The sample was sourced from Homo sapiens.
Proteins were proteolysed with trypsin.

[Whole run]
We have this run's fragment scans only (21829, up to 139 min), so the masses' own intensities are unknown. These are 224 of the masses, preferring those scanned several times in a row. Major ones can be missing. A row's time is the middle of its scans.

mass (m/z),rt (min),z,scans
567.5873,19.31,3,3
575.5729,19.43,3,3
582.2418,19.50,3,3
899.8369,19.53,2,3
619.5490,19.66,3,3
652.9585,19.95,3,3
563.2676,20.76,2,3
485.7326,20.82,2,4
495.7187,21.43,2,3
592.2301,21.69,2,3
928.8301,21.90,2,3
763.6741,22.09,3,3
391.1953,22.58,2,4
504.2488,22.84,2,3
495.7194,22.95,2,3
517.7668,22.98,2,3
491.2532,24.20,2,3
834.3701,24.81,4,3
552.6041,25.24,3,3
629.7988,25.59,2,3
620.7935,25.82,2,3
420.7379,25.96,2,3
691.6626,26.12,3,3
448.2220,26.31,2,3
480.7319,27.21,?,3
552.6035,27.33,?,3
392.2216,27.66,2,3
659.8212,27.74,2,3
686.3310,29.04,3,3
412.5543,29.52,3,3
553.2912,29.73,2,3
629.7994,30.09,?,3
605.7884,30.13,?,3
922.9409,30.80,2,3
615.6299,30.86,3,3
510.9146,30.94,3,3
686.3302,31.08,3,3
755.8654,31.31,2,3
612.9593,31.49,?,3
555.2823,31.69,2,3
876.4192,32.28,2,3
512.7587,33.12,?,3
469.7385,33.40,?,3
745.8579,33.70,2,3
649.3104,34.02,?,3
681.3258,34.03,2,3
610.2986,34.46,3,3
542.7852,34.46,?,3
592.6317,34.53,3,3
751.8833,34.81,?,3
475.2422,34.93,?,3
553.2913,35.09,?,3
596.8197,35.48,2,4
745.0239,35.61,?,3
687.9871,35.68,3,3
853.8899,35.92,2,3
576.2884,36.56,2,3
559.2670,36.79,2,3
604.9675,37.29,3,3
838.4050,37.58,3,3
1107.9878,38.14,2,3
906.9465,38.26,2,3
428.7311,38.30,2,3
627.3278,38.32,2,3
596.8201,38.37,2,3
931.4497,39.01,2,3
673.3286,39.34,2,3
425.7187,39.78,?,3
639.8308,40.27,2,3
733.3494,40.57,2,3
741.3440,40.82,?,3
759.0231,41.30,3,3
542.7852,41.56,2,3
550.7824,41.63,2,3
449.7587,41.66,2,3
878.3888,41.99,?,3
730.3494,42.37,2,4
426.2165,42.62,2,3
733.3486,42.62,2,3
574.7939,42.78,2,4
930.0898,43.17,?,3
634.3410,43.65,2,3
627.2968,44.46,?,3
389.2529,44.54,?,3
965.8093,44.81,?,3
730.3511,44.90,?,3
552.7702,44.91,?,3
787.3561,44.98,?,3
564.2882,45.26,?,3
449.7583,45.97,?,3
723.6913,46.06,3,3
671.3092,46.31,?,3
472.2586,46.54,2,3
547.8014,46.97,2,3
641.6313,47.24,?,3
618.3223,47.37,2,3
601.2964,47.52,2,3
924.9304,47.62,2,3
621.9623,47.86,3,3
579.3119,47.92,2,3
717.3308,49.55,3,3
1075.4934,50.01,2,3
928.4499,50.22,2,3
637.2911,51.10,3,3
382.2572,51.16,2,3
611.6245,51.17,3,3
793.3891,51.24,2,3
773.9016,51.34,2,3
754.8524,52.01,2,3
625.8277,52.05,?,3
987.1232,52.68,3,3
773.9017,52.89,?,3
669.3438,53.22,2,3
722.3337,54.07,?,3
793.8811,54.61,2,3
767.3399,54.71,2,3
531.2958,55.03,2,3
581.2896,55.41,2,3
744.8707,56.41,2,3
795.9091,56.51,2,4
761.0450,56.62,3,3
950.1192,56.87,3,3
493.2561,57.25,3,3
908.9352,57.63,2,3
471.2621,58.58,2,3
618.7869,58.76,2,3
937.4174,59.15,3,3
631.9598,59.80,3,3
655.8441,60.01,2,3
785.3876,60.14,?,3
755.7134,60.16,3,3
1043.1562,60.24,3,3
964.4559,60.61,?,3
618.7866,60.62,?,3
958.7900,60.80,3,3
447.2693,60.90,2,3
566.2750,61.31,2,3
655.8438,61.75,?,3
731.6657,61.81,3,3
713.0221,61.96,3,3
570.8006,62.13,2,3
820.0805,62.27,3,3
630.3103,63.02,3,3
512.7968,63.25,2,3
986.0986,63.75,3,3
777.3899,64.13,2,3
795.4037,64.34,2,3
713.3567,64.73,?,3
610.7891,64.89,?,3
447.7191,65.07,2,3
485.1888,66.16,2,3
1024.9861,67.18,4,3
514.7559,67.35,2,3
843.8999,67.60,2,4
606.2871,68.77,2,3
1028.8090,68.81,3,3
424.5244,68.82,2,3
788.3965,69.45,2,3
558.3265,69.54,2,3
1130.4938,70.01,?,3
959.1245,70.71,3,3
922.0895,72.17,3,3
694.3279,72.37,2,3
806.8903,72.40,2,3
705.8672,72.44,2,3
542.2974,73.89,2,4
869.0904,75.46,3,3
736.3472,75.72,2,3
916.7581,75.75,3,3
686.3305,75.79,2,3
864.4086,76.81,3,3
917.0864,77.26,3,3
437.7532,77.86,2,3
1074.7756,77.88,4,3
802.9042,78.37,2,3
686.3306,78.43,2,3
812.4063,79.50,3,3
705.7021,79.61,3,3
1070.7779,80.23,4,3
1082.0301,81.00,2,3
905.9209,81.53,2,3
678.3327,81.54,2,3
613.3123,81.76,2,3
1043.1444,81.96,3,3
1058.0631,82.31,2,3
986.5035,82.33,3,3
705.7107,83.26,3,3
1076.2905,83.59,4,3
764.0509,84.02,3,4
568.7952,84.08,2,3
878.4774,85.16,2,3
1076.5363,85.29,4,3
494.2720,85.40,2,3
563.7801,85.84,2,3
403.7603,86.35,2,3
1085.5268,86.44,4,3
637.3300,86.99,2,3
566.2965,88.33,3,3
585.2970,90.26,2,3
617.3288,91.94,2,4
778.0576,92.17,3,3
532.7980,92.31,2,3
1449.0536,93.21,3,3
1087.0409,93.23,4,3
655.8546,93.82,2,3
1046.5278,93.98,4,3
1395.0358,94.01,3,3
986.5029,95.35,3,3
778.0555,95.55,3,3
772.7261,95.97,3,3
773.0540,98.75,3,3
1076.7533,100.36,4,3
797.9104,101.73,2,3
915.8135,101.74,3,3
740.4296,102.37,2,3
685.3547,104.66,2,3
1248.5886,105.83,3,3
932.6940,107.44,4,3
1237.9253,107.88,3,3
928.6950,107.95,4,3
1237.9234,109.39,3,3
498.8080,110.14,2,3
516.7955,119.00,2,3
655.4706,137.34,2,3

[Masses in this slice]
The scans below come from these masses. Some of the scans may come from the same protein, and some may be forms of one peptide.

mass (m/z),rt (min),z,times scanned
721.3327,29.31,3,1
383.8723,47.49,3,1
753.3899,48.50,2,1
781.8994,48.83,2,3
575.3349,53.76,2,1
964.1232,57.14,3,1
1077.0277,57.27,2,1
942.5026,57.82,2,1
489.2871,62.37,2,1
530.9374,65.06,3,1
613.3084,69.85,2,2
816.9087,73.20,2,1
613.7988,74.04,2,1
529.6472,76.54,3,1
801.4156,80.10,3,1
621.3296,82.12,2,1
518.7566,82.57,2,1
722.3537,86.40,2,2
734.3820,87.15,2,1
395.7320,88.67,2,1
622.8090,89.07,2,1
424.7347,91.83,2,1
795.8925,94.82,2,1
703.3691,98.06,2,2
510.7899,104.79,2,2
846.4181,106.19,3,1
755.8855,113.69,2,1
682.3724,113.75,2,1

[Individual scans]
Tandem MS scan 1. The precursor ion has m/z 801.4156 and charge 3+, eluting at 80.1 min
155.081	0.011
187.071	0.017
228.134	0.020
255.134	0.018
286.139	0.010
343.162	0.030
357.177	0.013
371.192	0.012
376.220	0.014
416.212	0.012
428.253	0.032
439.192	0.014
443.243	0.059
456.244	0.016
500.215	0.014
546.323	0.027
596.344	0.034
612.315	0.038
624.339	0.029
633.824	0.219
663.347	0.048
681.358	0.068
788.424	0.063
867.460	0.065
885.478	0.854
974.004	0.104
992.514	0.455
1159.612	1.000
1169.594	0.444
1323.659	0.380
Peak assignments: 885.478 -> y10, 1169.594 -> y13, 1323.659 -> y15, 633.824 -> y14++, 974.004 -> y22++, 867.460 -> y10-H2O, 788.424 -> y9, 443.243 -> y10++, 428.253 -> a5, 343.162 -> b4, 546.323 -> y6, 187.071 -> b2, 456.244 -> b5, 439.192 -> P(+15.99)GNPG internal, 376.220 -> y4, 371.192 -> P(+15.99)GLS internal, 155.081 -> GP internal, 286.139 -> b3
Candidates, best first:
#1 GEVGLP(+15.99)GLSGPVGPP(+15.99)GNPGANGLTGAK | very low
#2 GEVGLPGLSGP(+15.99)VGPP(+15.99)GNPGANGLTGAK | very low

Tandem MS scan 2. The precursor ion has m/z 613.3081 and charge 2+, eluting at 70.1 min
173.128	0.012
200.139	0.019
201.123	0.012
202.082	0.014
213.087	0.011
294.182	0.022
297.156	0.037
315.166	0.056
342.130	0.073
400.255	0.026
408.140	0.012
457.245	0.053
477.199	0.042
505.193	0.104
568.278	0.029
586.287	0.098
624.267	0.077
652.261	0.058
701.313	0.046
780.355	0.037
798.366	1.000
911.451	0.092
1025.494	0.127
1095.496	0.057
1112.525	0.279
Peak assignments: 798.366 -> y6, 1112.525 -> y9, 1025.494 -> y8, 505.193 -> PDEY internal, 586.287 -> y4, 911.451 -> y7, 342.130 -> PDE internal, 652.261 -> PDEYF internal, 1095.496 -> y9-NH3, 315.166 -> b3, 457.245 -> y3, 701.313 -> y5, 297.156 -> b3-H2O, 780.355 -> y6-H2O, 568.278 -> y4-H2O, 294.182 -> y2, 202.082 -> SN internal, 201.123 -> b2, 173.128 -> a2, 408.140 -> DEY internal, 213.087 -> PD internal
Candidates, best first:
#1 ISNIPDEYFK | high

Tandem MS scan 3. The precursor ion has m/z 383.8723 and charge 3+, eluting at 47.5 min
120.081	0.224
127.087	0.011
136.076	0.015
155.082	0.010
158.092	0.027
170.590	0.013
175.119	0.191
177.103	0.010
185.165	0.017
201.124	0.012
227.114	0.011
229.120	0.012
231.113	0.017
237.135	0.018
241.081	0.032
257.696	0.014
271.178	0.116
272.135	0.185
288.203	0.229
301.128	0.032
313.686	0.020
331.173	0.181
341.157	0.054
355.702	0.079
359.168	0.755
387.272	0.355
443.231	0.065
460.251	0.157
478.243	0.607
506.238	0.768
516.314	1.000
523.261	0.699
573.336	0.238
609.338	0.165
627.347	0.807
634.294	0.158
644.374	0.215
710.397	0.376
Peak assignments: 516.314 -> y4, 627.347 -> y5-NH3, 506.238 -> b4, 359.168 -> b3, 478.243 -> a4, 387.272 -> y3, 288.203 -> y2, 120.081 -> F immonium, 644.374 -> y5, 175.119 -> y1, 272.135 -> b2, 331.173 -> a3, 634.294 -> b5, 271.178 -> y2-NH3, 341.157 -> b3-H2O, 158.092 -> y1-NH3, 313.686 -> y5-H2O++, 201.124 -> EV-CO internal, 229.120 -> EV internal
Candidates, best first:
#1 RDSFQEVLR | high

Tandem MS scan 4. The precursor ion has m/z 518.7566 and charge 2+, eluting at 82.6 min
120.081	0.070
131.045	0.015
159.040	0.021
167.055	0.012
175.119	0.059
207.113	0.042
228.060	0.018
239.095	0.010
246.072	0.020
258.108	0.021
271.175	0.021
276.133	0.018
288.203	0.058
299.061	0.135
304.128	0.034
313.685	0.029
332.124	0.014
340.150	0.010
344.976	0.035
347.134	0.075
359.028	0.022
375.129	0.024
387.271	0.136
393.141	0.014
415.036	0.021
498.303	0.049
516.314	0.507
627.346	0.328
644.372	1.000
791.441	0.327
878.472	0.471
Relative to scan 3, the neutral mass is about 113.10 Da lighter. Recurring here: scan 3's y1, y2, y3, y4 and y5. Shifted by that mass: that scan's b2 to 159.040 (b1 here), b3 to 246.072 (b2 here), b4 to 393.141 (b3 here).
Peak assignments: 644.372 -> y5, 516.314 -> y4, 878.472 -> y7, 627.346 -> y5-NH3, 791.441 -> y6, 387.271 -> y3, 120.081 -> F immonium, 175.119 -> y1, 288.203 -> y2, 498.303 -> y4-H2O, 313.685 -> y5-H2O++, 375.129 -> b3-H2O, 159.040 -> b1, 258.108 -> QE internal, 271.175 -> y2-NH3, 246.072 -> b2, 276.133 -> FQ internal, 228.060 -> b2-H2O, 131.045 -> a1, 393.141 -> b3
Candidates, best first:
#1 (+43.01)-DSFQEVLR | fairly high

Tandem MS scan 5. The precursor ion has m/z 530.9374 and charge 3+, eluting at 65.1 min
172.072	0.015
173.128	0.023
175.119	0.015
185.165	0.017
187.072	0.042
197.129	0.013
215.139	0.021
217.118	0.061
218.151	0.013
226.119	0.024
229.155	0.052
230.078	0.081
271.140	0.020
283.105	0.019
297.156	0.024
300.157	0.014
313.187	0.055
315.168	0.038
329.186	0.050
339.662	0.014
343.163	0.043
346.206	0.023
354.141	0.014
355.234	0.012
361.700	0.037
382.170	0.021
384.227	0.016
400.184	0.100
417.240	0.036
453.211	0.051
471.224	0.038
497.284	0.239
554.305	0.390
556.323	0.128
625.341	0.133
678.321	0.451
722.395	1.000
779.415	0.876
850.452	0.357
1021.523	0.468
Peak assignments: 722.395 -> y8, 779.415 -> y9, 1021.523 -> y12, 554.305 -> y6, 850.452 -> y10, 497.284 -> y5, 625.341 -> y7, 400.184 -> b4, 230.078 -> b2, 453.211 -> b5-H2O, 343.163 -> b3, 315.168 -> a3, 471.224 -> b5, 361.700 -> y8++, 226.119 -> AGP internal, 297.156 -> AGPA internal, 382.170 -> b4-H2O, 271.140 -> VGN internal, 172.072 -> GN internal, 175.119 -> y1, 300.157 -> EIG internal
Candidates, best first:
#1 (+43.01)-GEIGAVGNAGPAGPAGPR | low

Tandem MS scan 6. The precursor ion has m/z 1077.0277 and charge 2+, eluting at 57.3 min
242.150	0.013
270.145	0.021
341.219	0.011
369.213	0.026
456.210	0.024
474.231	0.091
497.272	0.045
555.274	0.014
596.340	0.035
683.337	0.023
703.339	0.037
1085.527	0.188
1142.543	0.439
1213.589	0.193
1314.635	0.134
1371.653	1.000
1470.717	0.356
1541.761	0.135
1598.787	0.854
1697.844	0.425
Peak assignments: 1371.653 -> y15, 1598.787 -> y18, 1142.543 -> y12, 1697.844 -> y19, 1470.717 -> y16, 1213.589 -> y13, 1085.527 -> y11, 1541.761 -> y17, 1314.635 -> y14, 474.231 -> y4, 497.272 -> P(+15.99)GVVGA internal, 369.213 -> P(+15.99)GVV internal, 456.210 -> b5, 683.337 -> b8, 270.145 -> P(+15.99)GV internal, 555.274 -> b6
Candidates, best first:
#1 GEP(+15.99)GVVGAVGTAGP(+15.99)SGPSGLP(+15.99)GER | very low
#2 GEP(+15.99)GVVGAVGTAGPSGP(+15.99)SGLP(+15.99)GER | very low

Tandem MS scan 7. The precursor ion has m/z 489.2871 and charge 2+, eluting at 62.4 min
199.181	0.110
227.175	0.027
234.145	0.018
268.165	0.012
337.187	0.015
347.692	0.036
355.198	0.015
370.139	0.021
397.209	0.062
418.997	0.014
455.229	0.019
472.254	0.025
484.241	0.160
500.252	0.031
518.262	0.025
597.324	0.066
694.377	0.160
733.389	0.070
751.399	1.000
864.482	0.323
Peak assignments: 751.399 -> y7, 864.482 -> y8, 484.241 -> y4, 694.377 -> y6, 199.181 -> a2, 733.389 -> y7-H2O, 597.324 -> y5, 397.209 -> y3, 347.692 -> y6++, 227.175 -> b2, 234.145 -> y2, 355.198 -> GPLS internal, 268.165 -> LGP internal
Candidates, best first:
#1 ILGPLSYSK | high

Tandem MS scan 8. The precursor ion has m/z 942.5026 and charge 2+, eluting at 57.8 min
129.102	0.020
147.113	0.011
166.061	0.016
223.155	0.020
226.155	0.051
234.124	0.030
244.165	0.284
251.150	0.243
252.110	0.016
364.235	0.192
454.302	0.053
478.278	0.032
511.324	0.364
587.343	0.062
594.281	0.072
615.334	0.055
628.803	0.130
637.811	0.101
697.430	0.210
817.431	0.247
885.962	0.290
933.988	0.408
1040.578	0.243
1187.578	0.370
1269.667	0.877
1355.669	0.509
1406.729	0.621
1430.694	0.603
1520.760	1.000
Peak assignments: 1520.760 -> y14, 1269.667 -> y12, 1406.729 -> y13, 1430.694 -> b13, 1355.669 -> b12-H2O, 933.988 -> prec-NH3++, 1187.578 -> b10, 511.324 -> y5, 885.962 -> y16++, 244.165 -> y2, 817.431 -> y15++, 251.150 -> b2, 697.430 -> y7, 364.235 -> b3, 628.803 -> b11-H2O++, 637.811 -> b11++, 587.343 -> a5, 615.334 -> b5, 454.302 -> y4, 226.155 -> y2-H2O, 478.278 -> b4, 129.102 -> y1-H2O, 223.155 -> a2, 252.110 -> NH internal, 147.113 -> y1
Candidates, best first:
#1 LHINHN(+0.98)NLTESVGPLPK | medium
#2 LHINHNN(+0.98)LTESVGPLPK | very low

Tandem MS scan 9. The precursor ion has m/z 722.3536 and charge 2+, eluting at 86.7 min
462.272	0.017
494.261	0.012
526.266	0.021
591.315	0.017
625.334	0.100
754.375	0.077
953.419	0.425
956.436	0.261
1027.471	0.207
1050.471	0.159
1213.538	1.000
Peak assignments: 1213.538 -> b12, 956.436 -> b9, 1027.471 -> b10, 625.334 -> b6, 754.375 -> b7, 526.266 -> b5, 591.315 -> PPPAVE internal, 462.272 -> PPPAV internal, 494.261 -> PPAVE internal
Candidates, best first:
#1 YPPPAVESDAADIV | fairly high

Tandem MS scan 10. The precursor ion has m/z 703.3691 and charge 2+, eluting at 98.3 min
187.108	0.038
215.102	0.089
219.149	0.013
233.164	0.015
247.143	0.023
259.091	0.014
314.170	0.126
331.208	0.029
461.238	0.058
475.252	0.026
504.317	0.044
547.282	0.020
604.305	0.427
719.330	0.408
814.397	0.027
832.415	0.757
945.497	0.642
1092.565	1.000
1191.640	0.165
Peak assignments: 1092.565 -> y10, 832.415 -> y8, 945.497 -> y9, 604.305 -> y6, 719.330 -> y7, 1191.640 -> y11, 314.170 -> b3, 215.102 -> b2, 461.238 -> b4, 187.108 -> a2, 331.208 -> y3, 814.397 -> y8-H2O, 247.143 -> VF internal, 547.282 -> y5, 219.149 -> VF-CO internal
Candidates, best first:
#1 DVVFLLDGSEGVR | high

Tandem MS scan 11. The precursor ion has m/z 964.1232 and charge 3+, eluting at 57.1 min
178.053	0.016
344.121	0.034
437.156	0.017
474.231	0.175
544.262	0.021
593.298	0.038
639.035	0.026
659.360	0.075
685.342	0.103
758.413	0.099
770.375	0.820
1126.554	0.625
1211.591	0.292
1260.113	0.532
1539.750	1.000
Peak assignments: 1539.750 -> y16, 770.375 -> y16++, 1126.554 -> y23++, 1260.113 -> y26++, 1211.591 -> y25++, 474.231 -> y4, 685.342 -> y14++, 758.413 -> y7, 593.298 -> y12++
Candidates, best first:
#1 GEQGPP(+15.99)GPP(+15.99)GFQGLP(+15.99)GPSGP(+15.99)AGEVGKP(+15.99)GER | very low

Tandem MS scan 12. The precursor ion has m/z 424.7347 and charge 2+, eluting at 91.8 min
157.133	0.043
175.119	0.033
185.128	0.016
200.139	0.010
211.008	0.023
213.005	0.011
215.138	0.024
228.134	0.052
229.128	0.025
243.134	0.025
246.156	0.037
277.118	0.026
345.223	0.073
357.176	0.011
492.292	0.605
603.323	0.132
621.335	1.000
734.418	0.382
Peak assignments: 621.335 -> y5, 492.292 -> y4, 734.418 -> y6, 345.223 -> y3, 228.134 -> b2, 246.156 -> y2, 175.119 -> y1, 277.118 -> EF internal, 229.128 -> y2-NH3, 243.134 -> LE internal, 215.138 -> LE-CO internal, 357.176 -> b3, 200.139 -> a2
Candidates, best first:
#1 (+43.01)-ALEFVAR | fairly high

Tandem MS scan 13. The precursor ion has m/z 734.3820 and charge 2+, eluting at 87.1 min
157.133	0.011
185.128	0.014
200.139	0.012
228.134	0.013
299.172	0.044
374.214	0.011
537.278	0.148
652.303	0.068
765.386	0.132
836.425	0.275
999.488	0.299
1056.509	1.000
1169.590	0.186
Peak assignments: 1056.509 -> y9, 999.488 -> y8, 836.425 -> y7, 1169.590 -> y10, 537.278 -> y4, 765.386 -> y6, 652.303 -> y5, 299.172 -> b3, 185.128 -> b2, 228.134 -> LN internal, 200.139 -> LN-CO internal, 157.133 -> a2, 374.214 -> y3
Candidates, best first:
#1 ALNLGYALDYAQR | high

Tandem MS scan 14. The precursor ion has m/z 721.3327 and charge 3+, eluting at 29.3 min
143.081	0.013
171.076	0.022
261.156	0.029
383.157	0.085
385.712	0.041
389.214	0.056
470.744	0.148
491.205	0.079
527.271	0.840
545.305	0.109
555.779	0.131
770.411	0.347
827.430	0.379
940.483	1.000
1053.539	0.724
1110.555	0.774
Peak assignments: 940.483 -> y10, 527.271 -> y11++, 1110.555 -> y12, 1053.539 -> y11, 827.430 -> y9, 770.411 -> y8, 470.744 -> y10++, 555.779 -> y12++, 545.305 -> y6, 383.157 -> P(+15.99)GPD internal, 389.214 -> y4, 385.712 -> y8++, 261.156 -> y3, 171.076 -> P(+15.99)G internal, 143.081 -> P(+15.99)G-CO internal
Candidates, best first:
#1 GAP(+15.99)GPDGNNGAQGP(+15.99)P(+15.99)GPQGVQGGK | very low

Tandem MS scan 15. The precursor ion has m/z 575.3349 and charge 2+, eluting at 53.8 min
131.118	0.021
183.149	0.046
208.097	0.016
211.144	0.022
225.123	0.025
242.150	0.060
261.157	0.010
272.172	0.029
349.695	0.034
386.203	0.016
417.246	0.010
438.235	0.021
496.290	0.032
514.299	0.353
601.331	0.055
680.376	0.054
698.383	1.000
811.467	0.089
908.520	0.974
Peak assignments: 698.383 -> y8, 908.520 -> y10, 514.299 -> y6, 811.467 -> y9, 242.150 -> b2, 601.331 -> y7, 680.376 -> y8-H2O, 183.149 -> PL-CO internal, 349.695 -> y8++, 225.123 -> b2-NH3, 211.144 -> PL internal, 438.235 -> PSPGV internal, 417.246 -> y5, 261.157 -> y3
Candidates, best first:
#1 LQPLPSPGVGGK | high

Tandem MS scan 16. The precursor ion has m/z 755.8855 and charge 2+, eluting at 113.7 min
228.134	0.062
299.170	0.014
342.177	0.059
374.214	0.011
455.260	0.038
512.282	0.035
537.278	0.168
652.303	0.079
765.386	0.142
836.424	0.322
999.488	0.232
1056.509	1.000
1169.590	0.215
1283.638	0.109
Compared with scan 13, this peptide measures about 43.01 Da heavier. Shared peaks include that scan's y3, y4, y5, y6, y7, y8, y9 and y10. Shifted by that mass: scan 13's b2 to 228.134, b3 to 342.177.
Peak assignments: 1056.509 -> y9, 836.424 -> y7, 999.488 -> y8, 1169.590 -> y10, 537.278 -> y4, 765.386 -> y6, 1283.638 -> y11, 652.303 -> y5, 228.134 -> b2, 342.177 -> b3, 455.260 -> b4, 512.282 -> b5, 374.214 -> y3
Candidates, best first:
#1 (+43.01)-ALNLGYALDYAQR | fairly high

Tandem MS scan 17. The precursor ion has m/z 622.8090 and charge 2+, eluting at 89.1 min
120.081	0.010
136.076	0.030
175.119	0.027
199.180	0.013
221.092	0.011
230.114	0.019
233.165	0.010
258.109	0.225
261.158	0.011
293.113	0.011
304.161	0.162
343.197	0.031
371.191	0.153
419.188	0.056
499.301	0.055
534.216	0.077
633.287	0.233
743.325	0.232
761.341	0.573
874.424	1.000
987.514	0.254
Peak assignments: 874.424 -> y7, 761.341 -> y6, 987.514 -> y8, 633.287 -> y5, 743.325 -> y6-H2O, 258.109 -> b2, 304.161 -> y2, 371.191 -> b3, 534.216 -> y4, 419.188 -> y3, 343.197 -> a3, 175.119 -> y1, 230.114 -> a2
Candidates, best first:
#1 (+43.01)-DVLLQVDDER | fairly high

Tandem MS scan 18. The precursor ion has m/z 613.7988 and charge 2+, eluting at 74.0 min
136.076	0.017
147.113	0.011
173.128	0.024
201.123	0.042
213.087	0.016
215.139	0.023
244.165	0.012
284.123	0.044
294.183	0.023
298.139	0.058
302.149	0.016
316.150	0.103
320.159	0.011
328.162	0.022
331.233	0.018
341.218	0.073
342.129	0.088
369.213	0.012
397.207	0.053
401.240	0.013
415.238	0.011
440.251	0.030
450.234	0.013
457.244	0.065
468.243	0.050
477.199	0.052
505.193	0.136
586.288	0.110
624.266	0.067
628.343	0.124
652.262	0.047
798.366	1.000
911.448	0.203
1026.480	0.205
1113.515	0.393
Against scan 2, the neutral mass is about 0.98 Da heavier. Shared peaks include that scan's b2, y2, y3, y4, y6 and y7. Moved by the same mass: scan 2's b3 to 316.150, y8 to 1026.480, y9 to 1113.515.
Peak assignments: 798.366 -> y6, 1113.515 -> y9, 1026.480 -> y8, 911.448 -> y7, 505.193 -> PDEY internal, 586.288 -> y4, 316.150 -> b3, 342.129 -> PDE internal, 457.244 -> y3, 298.139 -> b3-H2O, 652.262 -> PDEYF internal, 201.123 -> b2, 173.128 -> a2, 294.183 -> y2, 136.076 -> Y immonium, 213.087 -> PD internal, 147.113 -> y1
Candidates, best first:
#1 ISN(+0.98)IPDEYFK | high

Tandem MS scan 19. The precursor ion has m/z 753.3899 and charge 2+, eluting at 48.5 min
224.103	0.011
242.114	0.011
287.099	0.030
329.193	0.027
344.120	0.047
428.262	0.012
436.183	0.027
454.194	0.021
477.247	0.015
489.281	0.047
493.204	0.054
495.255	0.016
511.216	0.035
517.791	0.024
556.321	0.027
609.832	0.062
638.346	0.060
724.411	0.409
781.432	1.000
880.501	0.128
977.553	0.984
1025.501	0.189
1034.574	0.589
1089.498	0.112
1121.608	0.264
Peak assignments: 781.432 -> y9, 977.553 -> y11, 1034.574 -> y12, 724.411 -> y8, 1121.608 -> y13, 880.501 -> y10, 609.832 -> y14++, 638.346 -> y15++, 489.281 -> y11++, 511.216 -> b6-H2O, 329.193 -> y3, 556.321 -> y6, 517.791 -> y12++, 454.194 -> b5-H2O, 495.255 -> PSGPVG internal, 428.262 -> y4, 224.103 -> GPS-H2O internal, 242.114 -> GPS internal
Candidates, best first:
#1 ETGPSGPVGPAGAVGPR | high

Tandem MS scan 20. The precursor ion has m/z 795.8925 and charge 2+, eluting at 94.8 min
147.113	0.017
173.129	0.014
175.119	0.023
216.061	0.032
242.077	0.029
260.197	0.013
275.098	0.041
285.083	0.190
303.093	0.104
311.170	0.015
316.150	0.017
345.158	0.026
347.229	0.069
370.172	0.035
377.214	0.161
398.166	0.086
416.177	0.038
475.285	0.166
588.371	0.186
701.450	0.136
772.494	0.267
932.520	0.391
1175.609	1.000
Peak assignments: 1175.609 -> y10, 932.520 -> y8, 772.494 -> y7, 285.083 -> b3-H2O, 588.371 -> y5, 475.285 -> y4, 701.450 -> y6, 303.093 -> b3, 398.166 -> b4-H2O, 347.229 -> y3, 275.098 -> a3, 416.177 -> b4, 216.061 -> b2, 345.158 -> C(+57.02)AL internal, 316.150 -> DSI internal, 147.113 -> y1, 260.197 -> y2
Candidates, best first:
#1 (+43.01)-GDSIDQC(+57.02)ALIQSIK | fairly high

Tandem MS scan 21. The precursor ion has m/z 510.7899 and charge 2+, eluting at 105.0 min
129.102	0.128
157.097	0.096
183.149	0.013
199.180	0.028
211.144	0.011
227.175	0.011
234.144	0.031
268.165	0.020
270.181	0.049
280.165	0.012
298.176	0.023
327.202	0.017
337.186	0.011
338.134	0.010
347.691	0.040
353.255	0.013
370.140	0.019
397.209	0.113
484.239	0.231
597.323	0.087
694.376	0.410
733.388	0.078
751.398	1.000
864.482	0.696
Compared with scan 7, the neutral mass is about 43.01 Da heavier. The peaks in common include scan 7's y2, y3, y4, y5, y6, y6++, y7 and y8. Shifted by that mass: that scan's b2 to 270.181.
Peak assignments: 751.398 -> y7, 864.482 -> y8, 694.376 -> y6, 484.239 -> y4, 129.102 -> a1, 397.209 -> y3, 157.097 -> b1, 597.323 -> y5, 733.388 -> y7-H2O, 270.181 -> b2, 347.691 -> y6++, 234.144 -> y2, 298.176 -> PLS internal, 268.165 -> LGP internal, 327.202 -> b3, 183.149 -> PL-CO internal, 280.165 -> PLS-H2O internal, 211.144 -> PL internal, 338.134 -> SYS internal
Candidates, best first:
#1 (+43.01)-ILGPLSYSK | fairly high

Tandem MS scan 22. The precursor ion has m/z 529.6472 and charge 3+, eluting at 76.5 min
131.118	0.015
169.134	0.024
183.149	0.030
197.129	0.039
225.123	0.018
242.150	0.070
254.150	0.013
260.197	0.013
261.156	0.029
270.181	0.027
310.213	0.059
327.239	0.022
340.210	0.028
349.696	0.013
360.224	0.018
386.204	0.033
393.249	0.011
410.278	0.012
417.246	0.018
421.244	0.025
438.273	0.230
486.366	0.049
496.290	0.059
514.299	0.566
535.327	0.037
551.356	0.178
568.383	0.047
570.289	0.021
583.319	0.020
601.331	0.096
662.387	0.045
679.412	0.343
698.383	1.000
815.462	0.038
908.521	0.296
Against scan 15, this peptide measures about 437.26 Da heavier. The peaks in common include that scan's b2, y3, y5, y6, y7, y8, y8++ and y10.
Peak assignments: 698.383 -> y8, 514.299 -> y6, 679.412 -> b6, 908.521 -> y10, 438.273 -> b4, 551.356 -> b5, 601.331 -> y7, 242.150 -> b2, 310.213 -> PVL internal, 662.387 -> b6-NH3, 197.129 -> PV internal, 535.327 -> PVLQP internal, 261.156 -> y3, 421.244 -> b4-NH3, 169.134 -> PV-CO internal, 583.319 -> y7-H2O, 417.246 -> y5, 360.224 -> y4, 225.123 -> b2-NH3, 349.696 -> y8++, 254.150 -> PGV internal, 410.278 -> a4
Candidates, best first:
#1 LQPVLQPLPSPGVGGK | high

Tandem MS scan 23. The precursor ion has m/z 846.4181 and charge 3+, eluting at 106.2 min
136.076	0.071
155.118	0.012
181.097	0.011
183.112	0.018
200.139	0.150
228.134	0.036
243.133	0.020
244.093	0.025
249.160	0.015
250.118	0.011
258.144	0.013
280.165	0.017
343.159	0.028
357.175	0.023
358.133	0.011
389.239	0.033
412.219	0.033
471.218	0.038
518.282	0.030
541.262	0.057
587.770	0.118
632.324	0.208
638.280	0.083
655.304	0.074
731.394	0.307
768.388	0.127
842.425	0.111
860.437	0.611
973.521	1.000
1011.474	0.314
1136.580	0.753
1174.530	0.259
Peak assignments: 973.521 -> y8, 1136.580 -> y9, 860.437 -> y7, 731.394 -> y6, 632.324 -> y5, 200.139 -> a2, 768.388 -> b7, 842.425 -> y7-H2O, 655.304 -> PTVNEN internal, 136.076 -> Y immonium, 541.262 -> PTVNE internal, 471.218 -> NENL internal, 228.134 -> b2, 389.239 -> y3, 412.219 -> PTVN internal, 518.282 -> y4, 343.159 -> VNE internal, 244.093 -> NE internal, 357.175 -> ENL internal, 243.133 -> LE internal, 258.144 -> y2-H2O, 358.133 -> NEN internal
Candidates, best first:
#1 NIPTVNENLENYYLEVNQ(+0.98)LEK | medium
#2 NIPTVNENLENYYLEVN(+0.98)QLEK | very low

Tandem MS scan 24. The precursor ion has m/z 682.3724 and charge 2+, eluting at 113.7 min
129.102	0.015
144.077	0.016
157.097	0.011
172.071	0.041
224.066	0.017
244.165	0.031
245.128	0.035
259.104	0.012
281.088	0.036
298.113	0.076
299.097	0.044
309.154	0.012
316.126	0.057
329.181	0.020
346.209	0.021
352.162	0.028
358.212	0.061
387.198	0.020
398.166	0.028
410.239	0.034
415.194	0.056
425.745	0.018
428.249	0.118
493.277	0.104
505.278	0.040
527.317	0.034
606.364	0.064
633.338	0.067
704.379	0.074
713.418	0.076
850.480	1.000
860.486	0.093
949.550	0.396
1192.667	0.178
Peak assignments: 850.480 -> y7, 949.550 -> y8, 1192.667 -> y11, 493.277 -> y4, 298.113 -> b3-H2O, 704.379 -> PFIFQA internal, 633.338 -> PFIFQ internal, 606.364 -> y5, 358.212 -> PFI internal, 316.126 -> b3, 415.194 -> b4, 299.097 -> b3-NH3, 172.071 -> b1, 505.278 -> PFIF internal, 245.128 -> PF internal, 398.166 -> b4-NH3, 346.209 -> y3, 329.181 -> y3-NH3, 387.198 -> a4, 425.745 -> y7++, 144.077 -> a1, 129.102 -> y1-H2O, 259.104 -> b2, 157.097 -> GV internal
Candidates, best first:
#1 (+43.01)-QSGVVPFIFQAK | fairly high

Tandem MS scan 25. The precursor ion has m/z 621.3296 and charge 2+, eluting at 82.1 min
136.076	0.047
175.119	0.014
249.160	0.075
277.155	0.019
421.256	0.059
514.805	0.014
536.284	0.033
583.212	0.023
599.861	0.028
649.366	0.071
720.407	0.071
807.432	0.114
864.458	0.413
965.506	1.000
Peak assignments: 965.506 -> y9, 864.458 -> y8, 807.432 -> y7, 249.160 -> a2, 649.366 -> y5, 720.407 -> y6, 421.256 -> y3, 136.076 -> Y immonium, 536.284 -> y4, 277.155 -> b2, 175.119 -> y1
Candidates, best first:
#1 LYTGSALDFVR | high

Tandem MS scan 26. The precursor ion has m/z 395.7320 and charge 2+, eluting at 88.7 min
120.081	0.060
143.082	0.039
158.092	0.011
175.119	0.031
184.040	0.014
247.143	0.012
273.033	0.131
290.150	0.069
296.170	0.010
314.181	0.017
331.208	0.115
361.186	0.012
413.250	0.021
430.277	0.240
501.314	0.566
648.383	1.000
Peak assignments: 648.383 -> y6, 501.314 -> y5, 430.277 -> y4, 331.208 -> y3, 290.150 -> b2, 120.081 -> F immonium, 143.082 -> b1, 175.119 -> y1, 413.250 -> y4-NH3, 314.181 -> y3-NH3, 361.186 -> b3, 158.092 -> y1-NH3
Candidates, best first:
#1 (+43.01)-VFAVGVR | fairly high

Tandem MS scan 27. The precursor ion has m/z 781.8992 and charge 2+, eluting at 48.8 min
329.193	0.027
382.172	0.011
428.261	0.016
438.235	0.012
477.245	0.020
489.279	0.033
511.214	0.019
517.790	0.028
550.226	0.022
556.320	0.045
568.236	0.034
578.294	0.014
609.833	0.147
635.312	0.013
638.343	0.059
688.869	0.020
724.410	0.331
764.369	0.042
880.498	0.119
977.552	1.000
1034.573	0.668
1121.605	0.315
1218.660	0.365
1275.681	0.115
Relative to scan 19, the neutral mass is about 57.02 Da heavier. The peaks in common include that scan's y10, y11, y11++, y12, y12++, y13, y14++ and y15++.
Peak assignments: 977.552 -> y11, 1034.573 -> y12, 1218.660 -> y14, 724.410 -> y8, 1121.605 -> y13, 609.833 -> y14++, 880.498 -> y10, 1275.681 -> y15, 638.343 -> y15++, 556.320 -> y6, 568.236 -> b7-H2O, 489.279 -> y11++, 517.790 -> y12++, 329.193 -> y3, 688.869 -> y16++, 511.214 -> b6-H2O, 428.261 -> y4, 438.235 -> PSGPV internal
Candidates, best first:
#1 GETGPSGPVGPAGAVGPR | high

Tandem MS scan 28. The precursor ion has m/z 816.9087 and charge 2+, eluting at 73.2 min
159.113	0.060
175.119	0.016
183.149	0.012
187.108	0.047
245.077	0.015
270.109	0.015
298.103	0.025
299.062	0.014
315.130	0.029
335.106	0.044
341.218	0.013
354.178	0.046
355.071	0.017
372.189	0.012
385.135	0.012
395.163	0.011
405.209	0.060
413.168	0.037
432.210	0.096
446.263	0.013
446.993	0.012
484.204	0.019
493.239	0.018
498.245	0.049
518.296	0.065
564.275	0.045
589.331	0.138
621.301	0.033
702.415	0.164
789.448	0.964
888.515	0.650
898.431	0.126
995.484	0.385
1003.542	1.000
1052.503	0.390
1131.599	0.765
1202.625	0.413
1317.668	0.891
Peak assignments: 1003.542 -> y9, 789.448 -> y7, 1317.668 -> y12, 1131.599 -> y10, 888.515 -> y8, 702.415 -> y6, 589.331 -> y5, 518.296 -> y4, 405.209 -> y3, 159.113 -> a2, 187.108 -> b2, 413.168 -> b4-H2O, 315.130 -> DAQ internal, 484.204 -> b5-H2O, 175.119 -> y1, 245.077 -> ED internal
Candidates, best first:
#1 SVEDAQDVSLALTQ(+0.98)R | fairly high

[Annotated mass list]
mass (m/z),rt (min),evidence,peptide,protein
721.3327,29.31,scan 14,GAP(+15.99)GPDGNNGAQGP(+15.99)P(+15.99)GPQGVQGGK (only a guess),"COL1A2, if the peptide is right"
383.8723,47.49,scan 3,RDSFQEVLR,COL6A3
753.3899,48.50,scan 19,ETGPSGPVGPAGAVGPR,COL1A2
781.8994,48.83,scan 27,GETGPSGPVGPAGAVGPR,COL1A2
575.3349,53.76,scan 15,LQPLPSPGVGGK,COL6A3
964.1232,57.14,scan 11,GEQGPP(+15.99)GPP(+15.99)GFQGLP(+15.99)GPSGP(+15.99)AGEVGKP(+15.99)GER (only a guess),"COL1A2, if the peptide is right"
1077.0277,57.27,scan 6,GEP(+15.99)GVVGAVGTAGP(+15.99)SGPSGLP(+15.99)GER (only a guess),"COL1A2, if the peptide is right"
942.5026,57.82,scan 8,LHINHN(+0.98)NLTESVGPLPK (site uncertain),LUM
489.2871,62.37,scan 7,ILGPLSYSK,LUM
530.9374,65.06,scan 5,(+43.01)-GEIGAVGNAGPAGPAGPR (uncertain),"COL1A2, if the peptide is right"
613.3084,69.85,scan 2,ISNIPDEYFK,LUM
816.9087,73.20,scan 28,SVEDAQDVSLALTQ(+0.98)R,COL6A3
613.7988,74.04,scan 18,ISN(+0.98)IPDEYFK,LUM
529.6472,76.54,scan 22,LQPVLQPLPSPGVGGK,COL6A3
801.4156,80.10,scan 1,GEVGLP(+15.99)GLSGPVGPP(+15.99)GNPGANGLTGAK (only a guess),"COL1A2, if the peptide is right"
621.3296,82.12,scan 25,LYTGSALDFVR,COL6A3
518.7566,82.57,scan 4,(+43.01)-DSFQEVLR,COL6A3
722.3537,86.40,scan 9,YPPPAVESDAADIV,COL6A3
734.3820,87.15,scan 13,ALNLGYALDYAQR,COL6A3
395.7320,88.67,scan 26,(+43.01)-VFAVGVR,COL6A3 (or a close relative)
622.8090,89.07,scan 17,(+43.01)-DVLLQVDDER,MYH9
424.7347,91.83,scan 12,(+43.01)-ALEFVAR,COL6A3
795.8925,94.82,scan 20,(+43.01)-GDSIDQC(+57.02)ALIQSIK,COL6A3
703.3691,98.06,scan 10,DVVFLLDGSEGVR,COL6A3
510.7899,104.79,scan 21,(+43.01)-ILGPLSYSK,LUM
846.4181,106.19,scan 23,NIPTVNENLENYYLEVNQ(+0.98)LEK (site uncertain),LUM
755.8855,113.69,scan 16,(+43.01)-ALNLGYALDYAQR,COL6A3
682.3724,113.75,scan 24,(+43.01)-QSGVVPFIFQAK,COL6A3

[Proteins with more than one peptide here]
- Scans 2, 7, 8, 18, 21 and 23: 4 peptides of Lumican (LUM, P51884). These scans cover residues 121-137, 217-226, 268-288 and 297-305 of its 338 residues.
- Scans 3, 4, 9, 10, 12, 13, 15, 16, 20, 22, 24, 25, 26 and 28: 13 peptides of Collagen alpha-3(VI) chain (COL6A3, P12111). These scans cover residues 523-533, 913-925, 965-976, 1029-1041, 1216-1231, 1425-1438, 1519-1525, 1652-1660, 1755-1769, 1773-1779 and 2371-2384 of its 3177 residues. 1 of the peptides could also come from a close relative.
- Scans 19 and 27: 2 peptides of Collagen alpha-2(I) chain (COL1A2, P08123). These scans cover residues 979-996 of its 1366 residues. Scans 1, 5, 6, 11 and 14 may belong here too.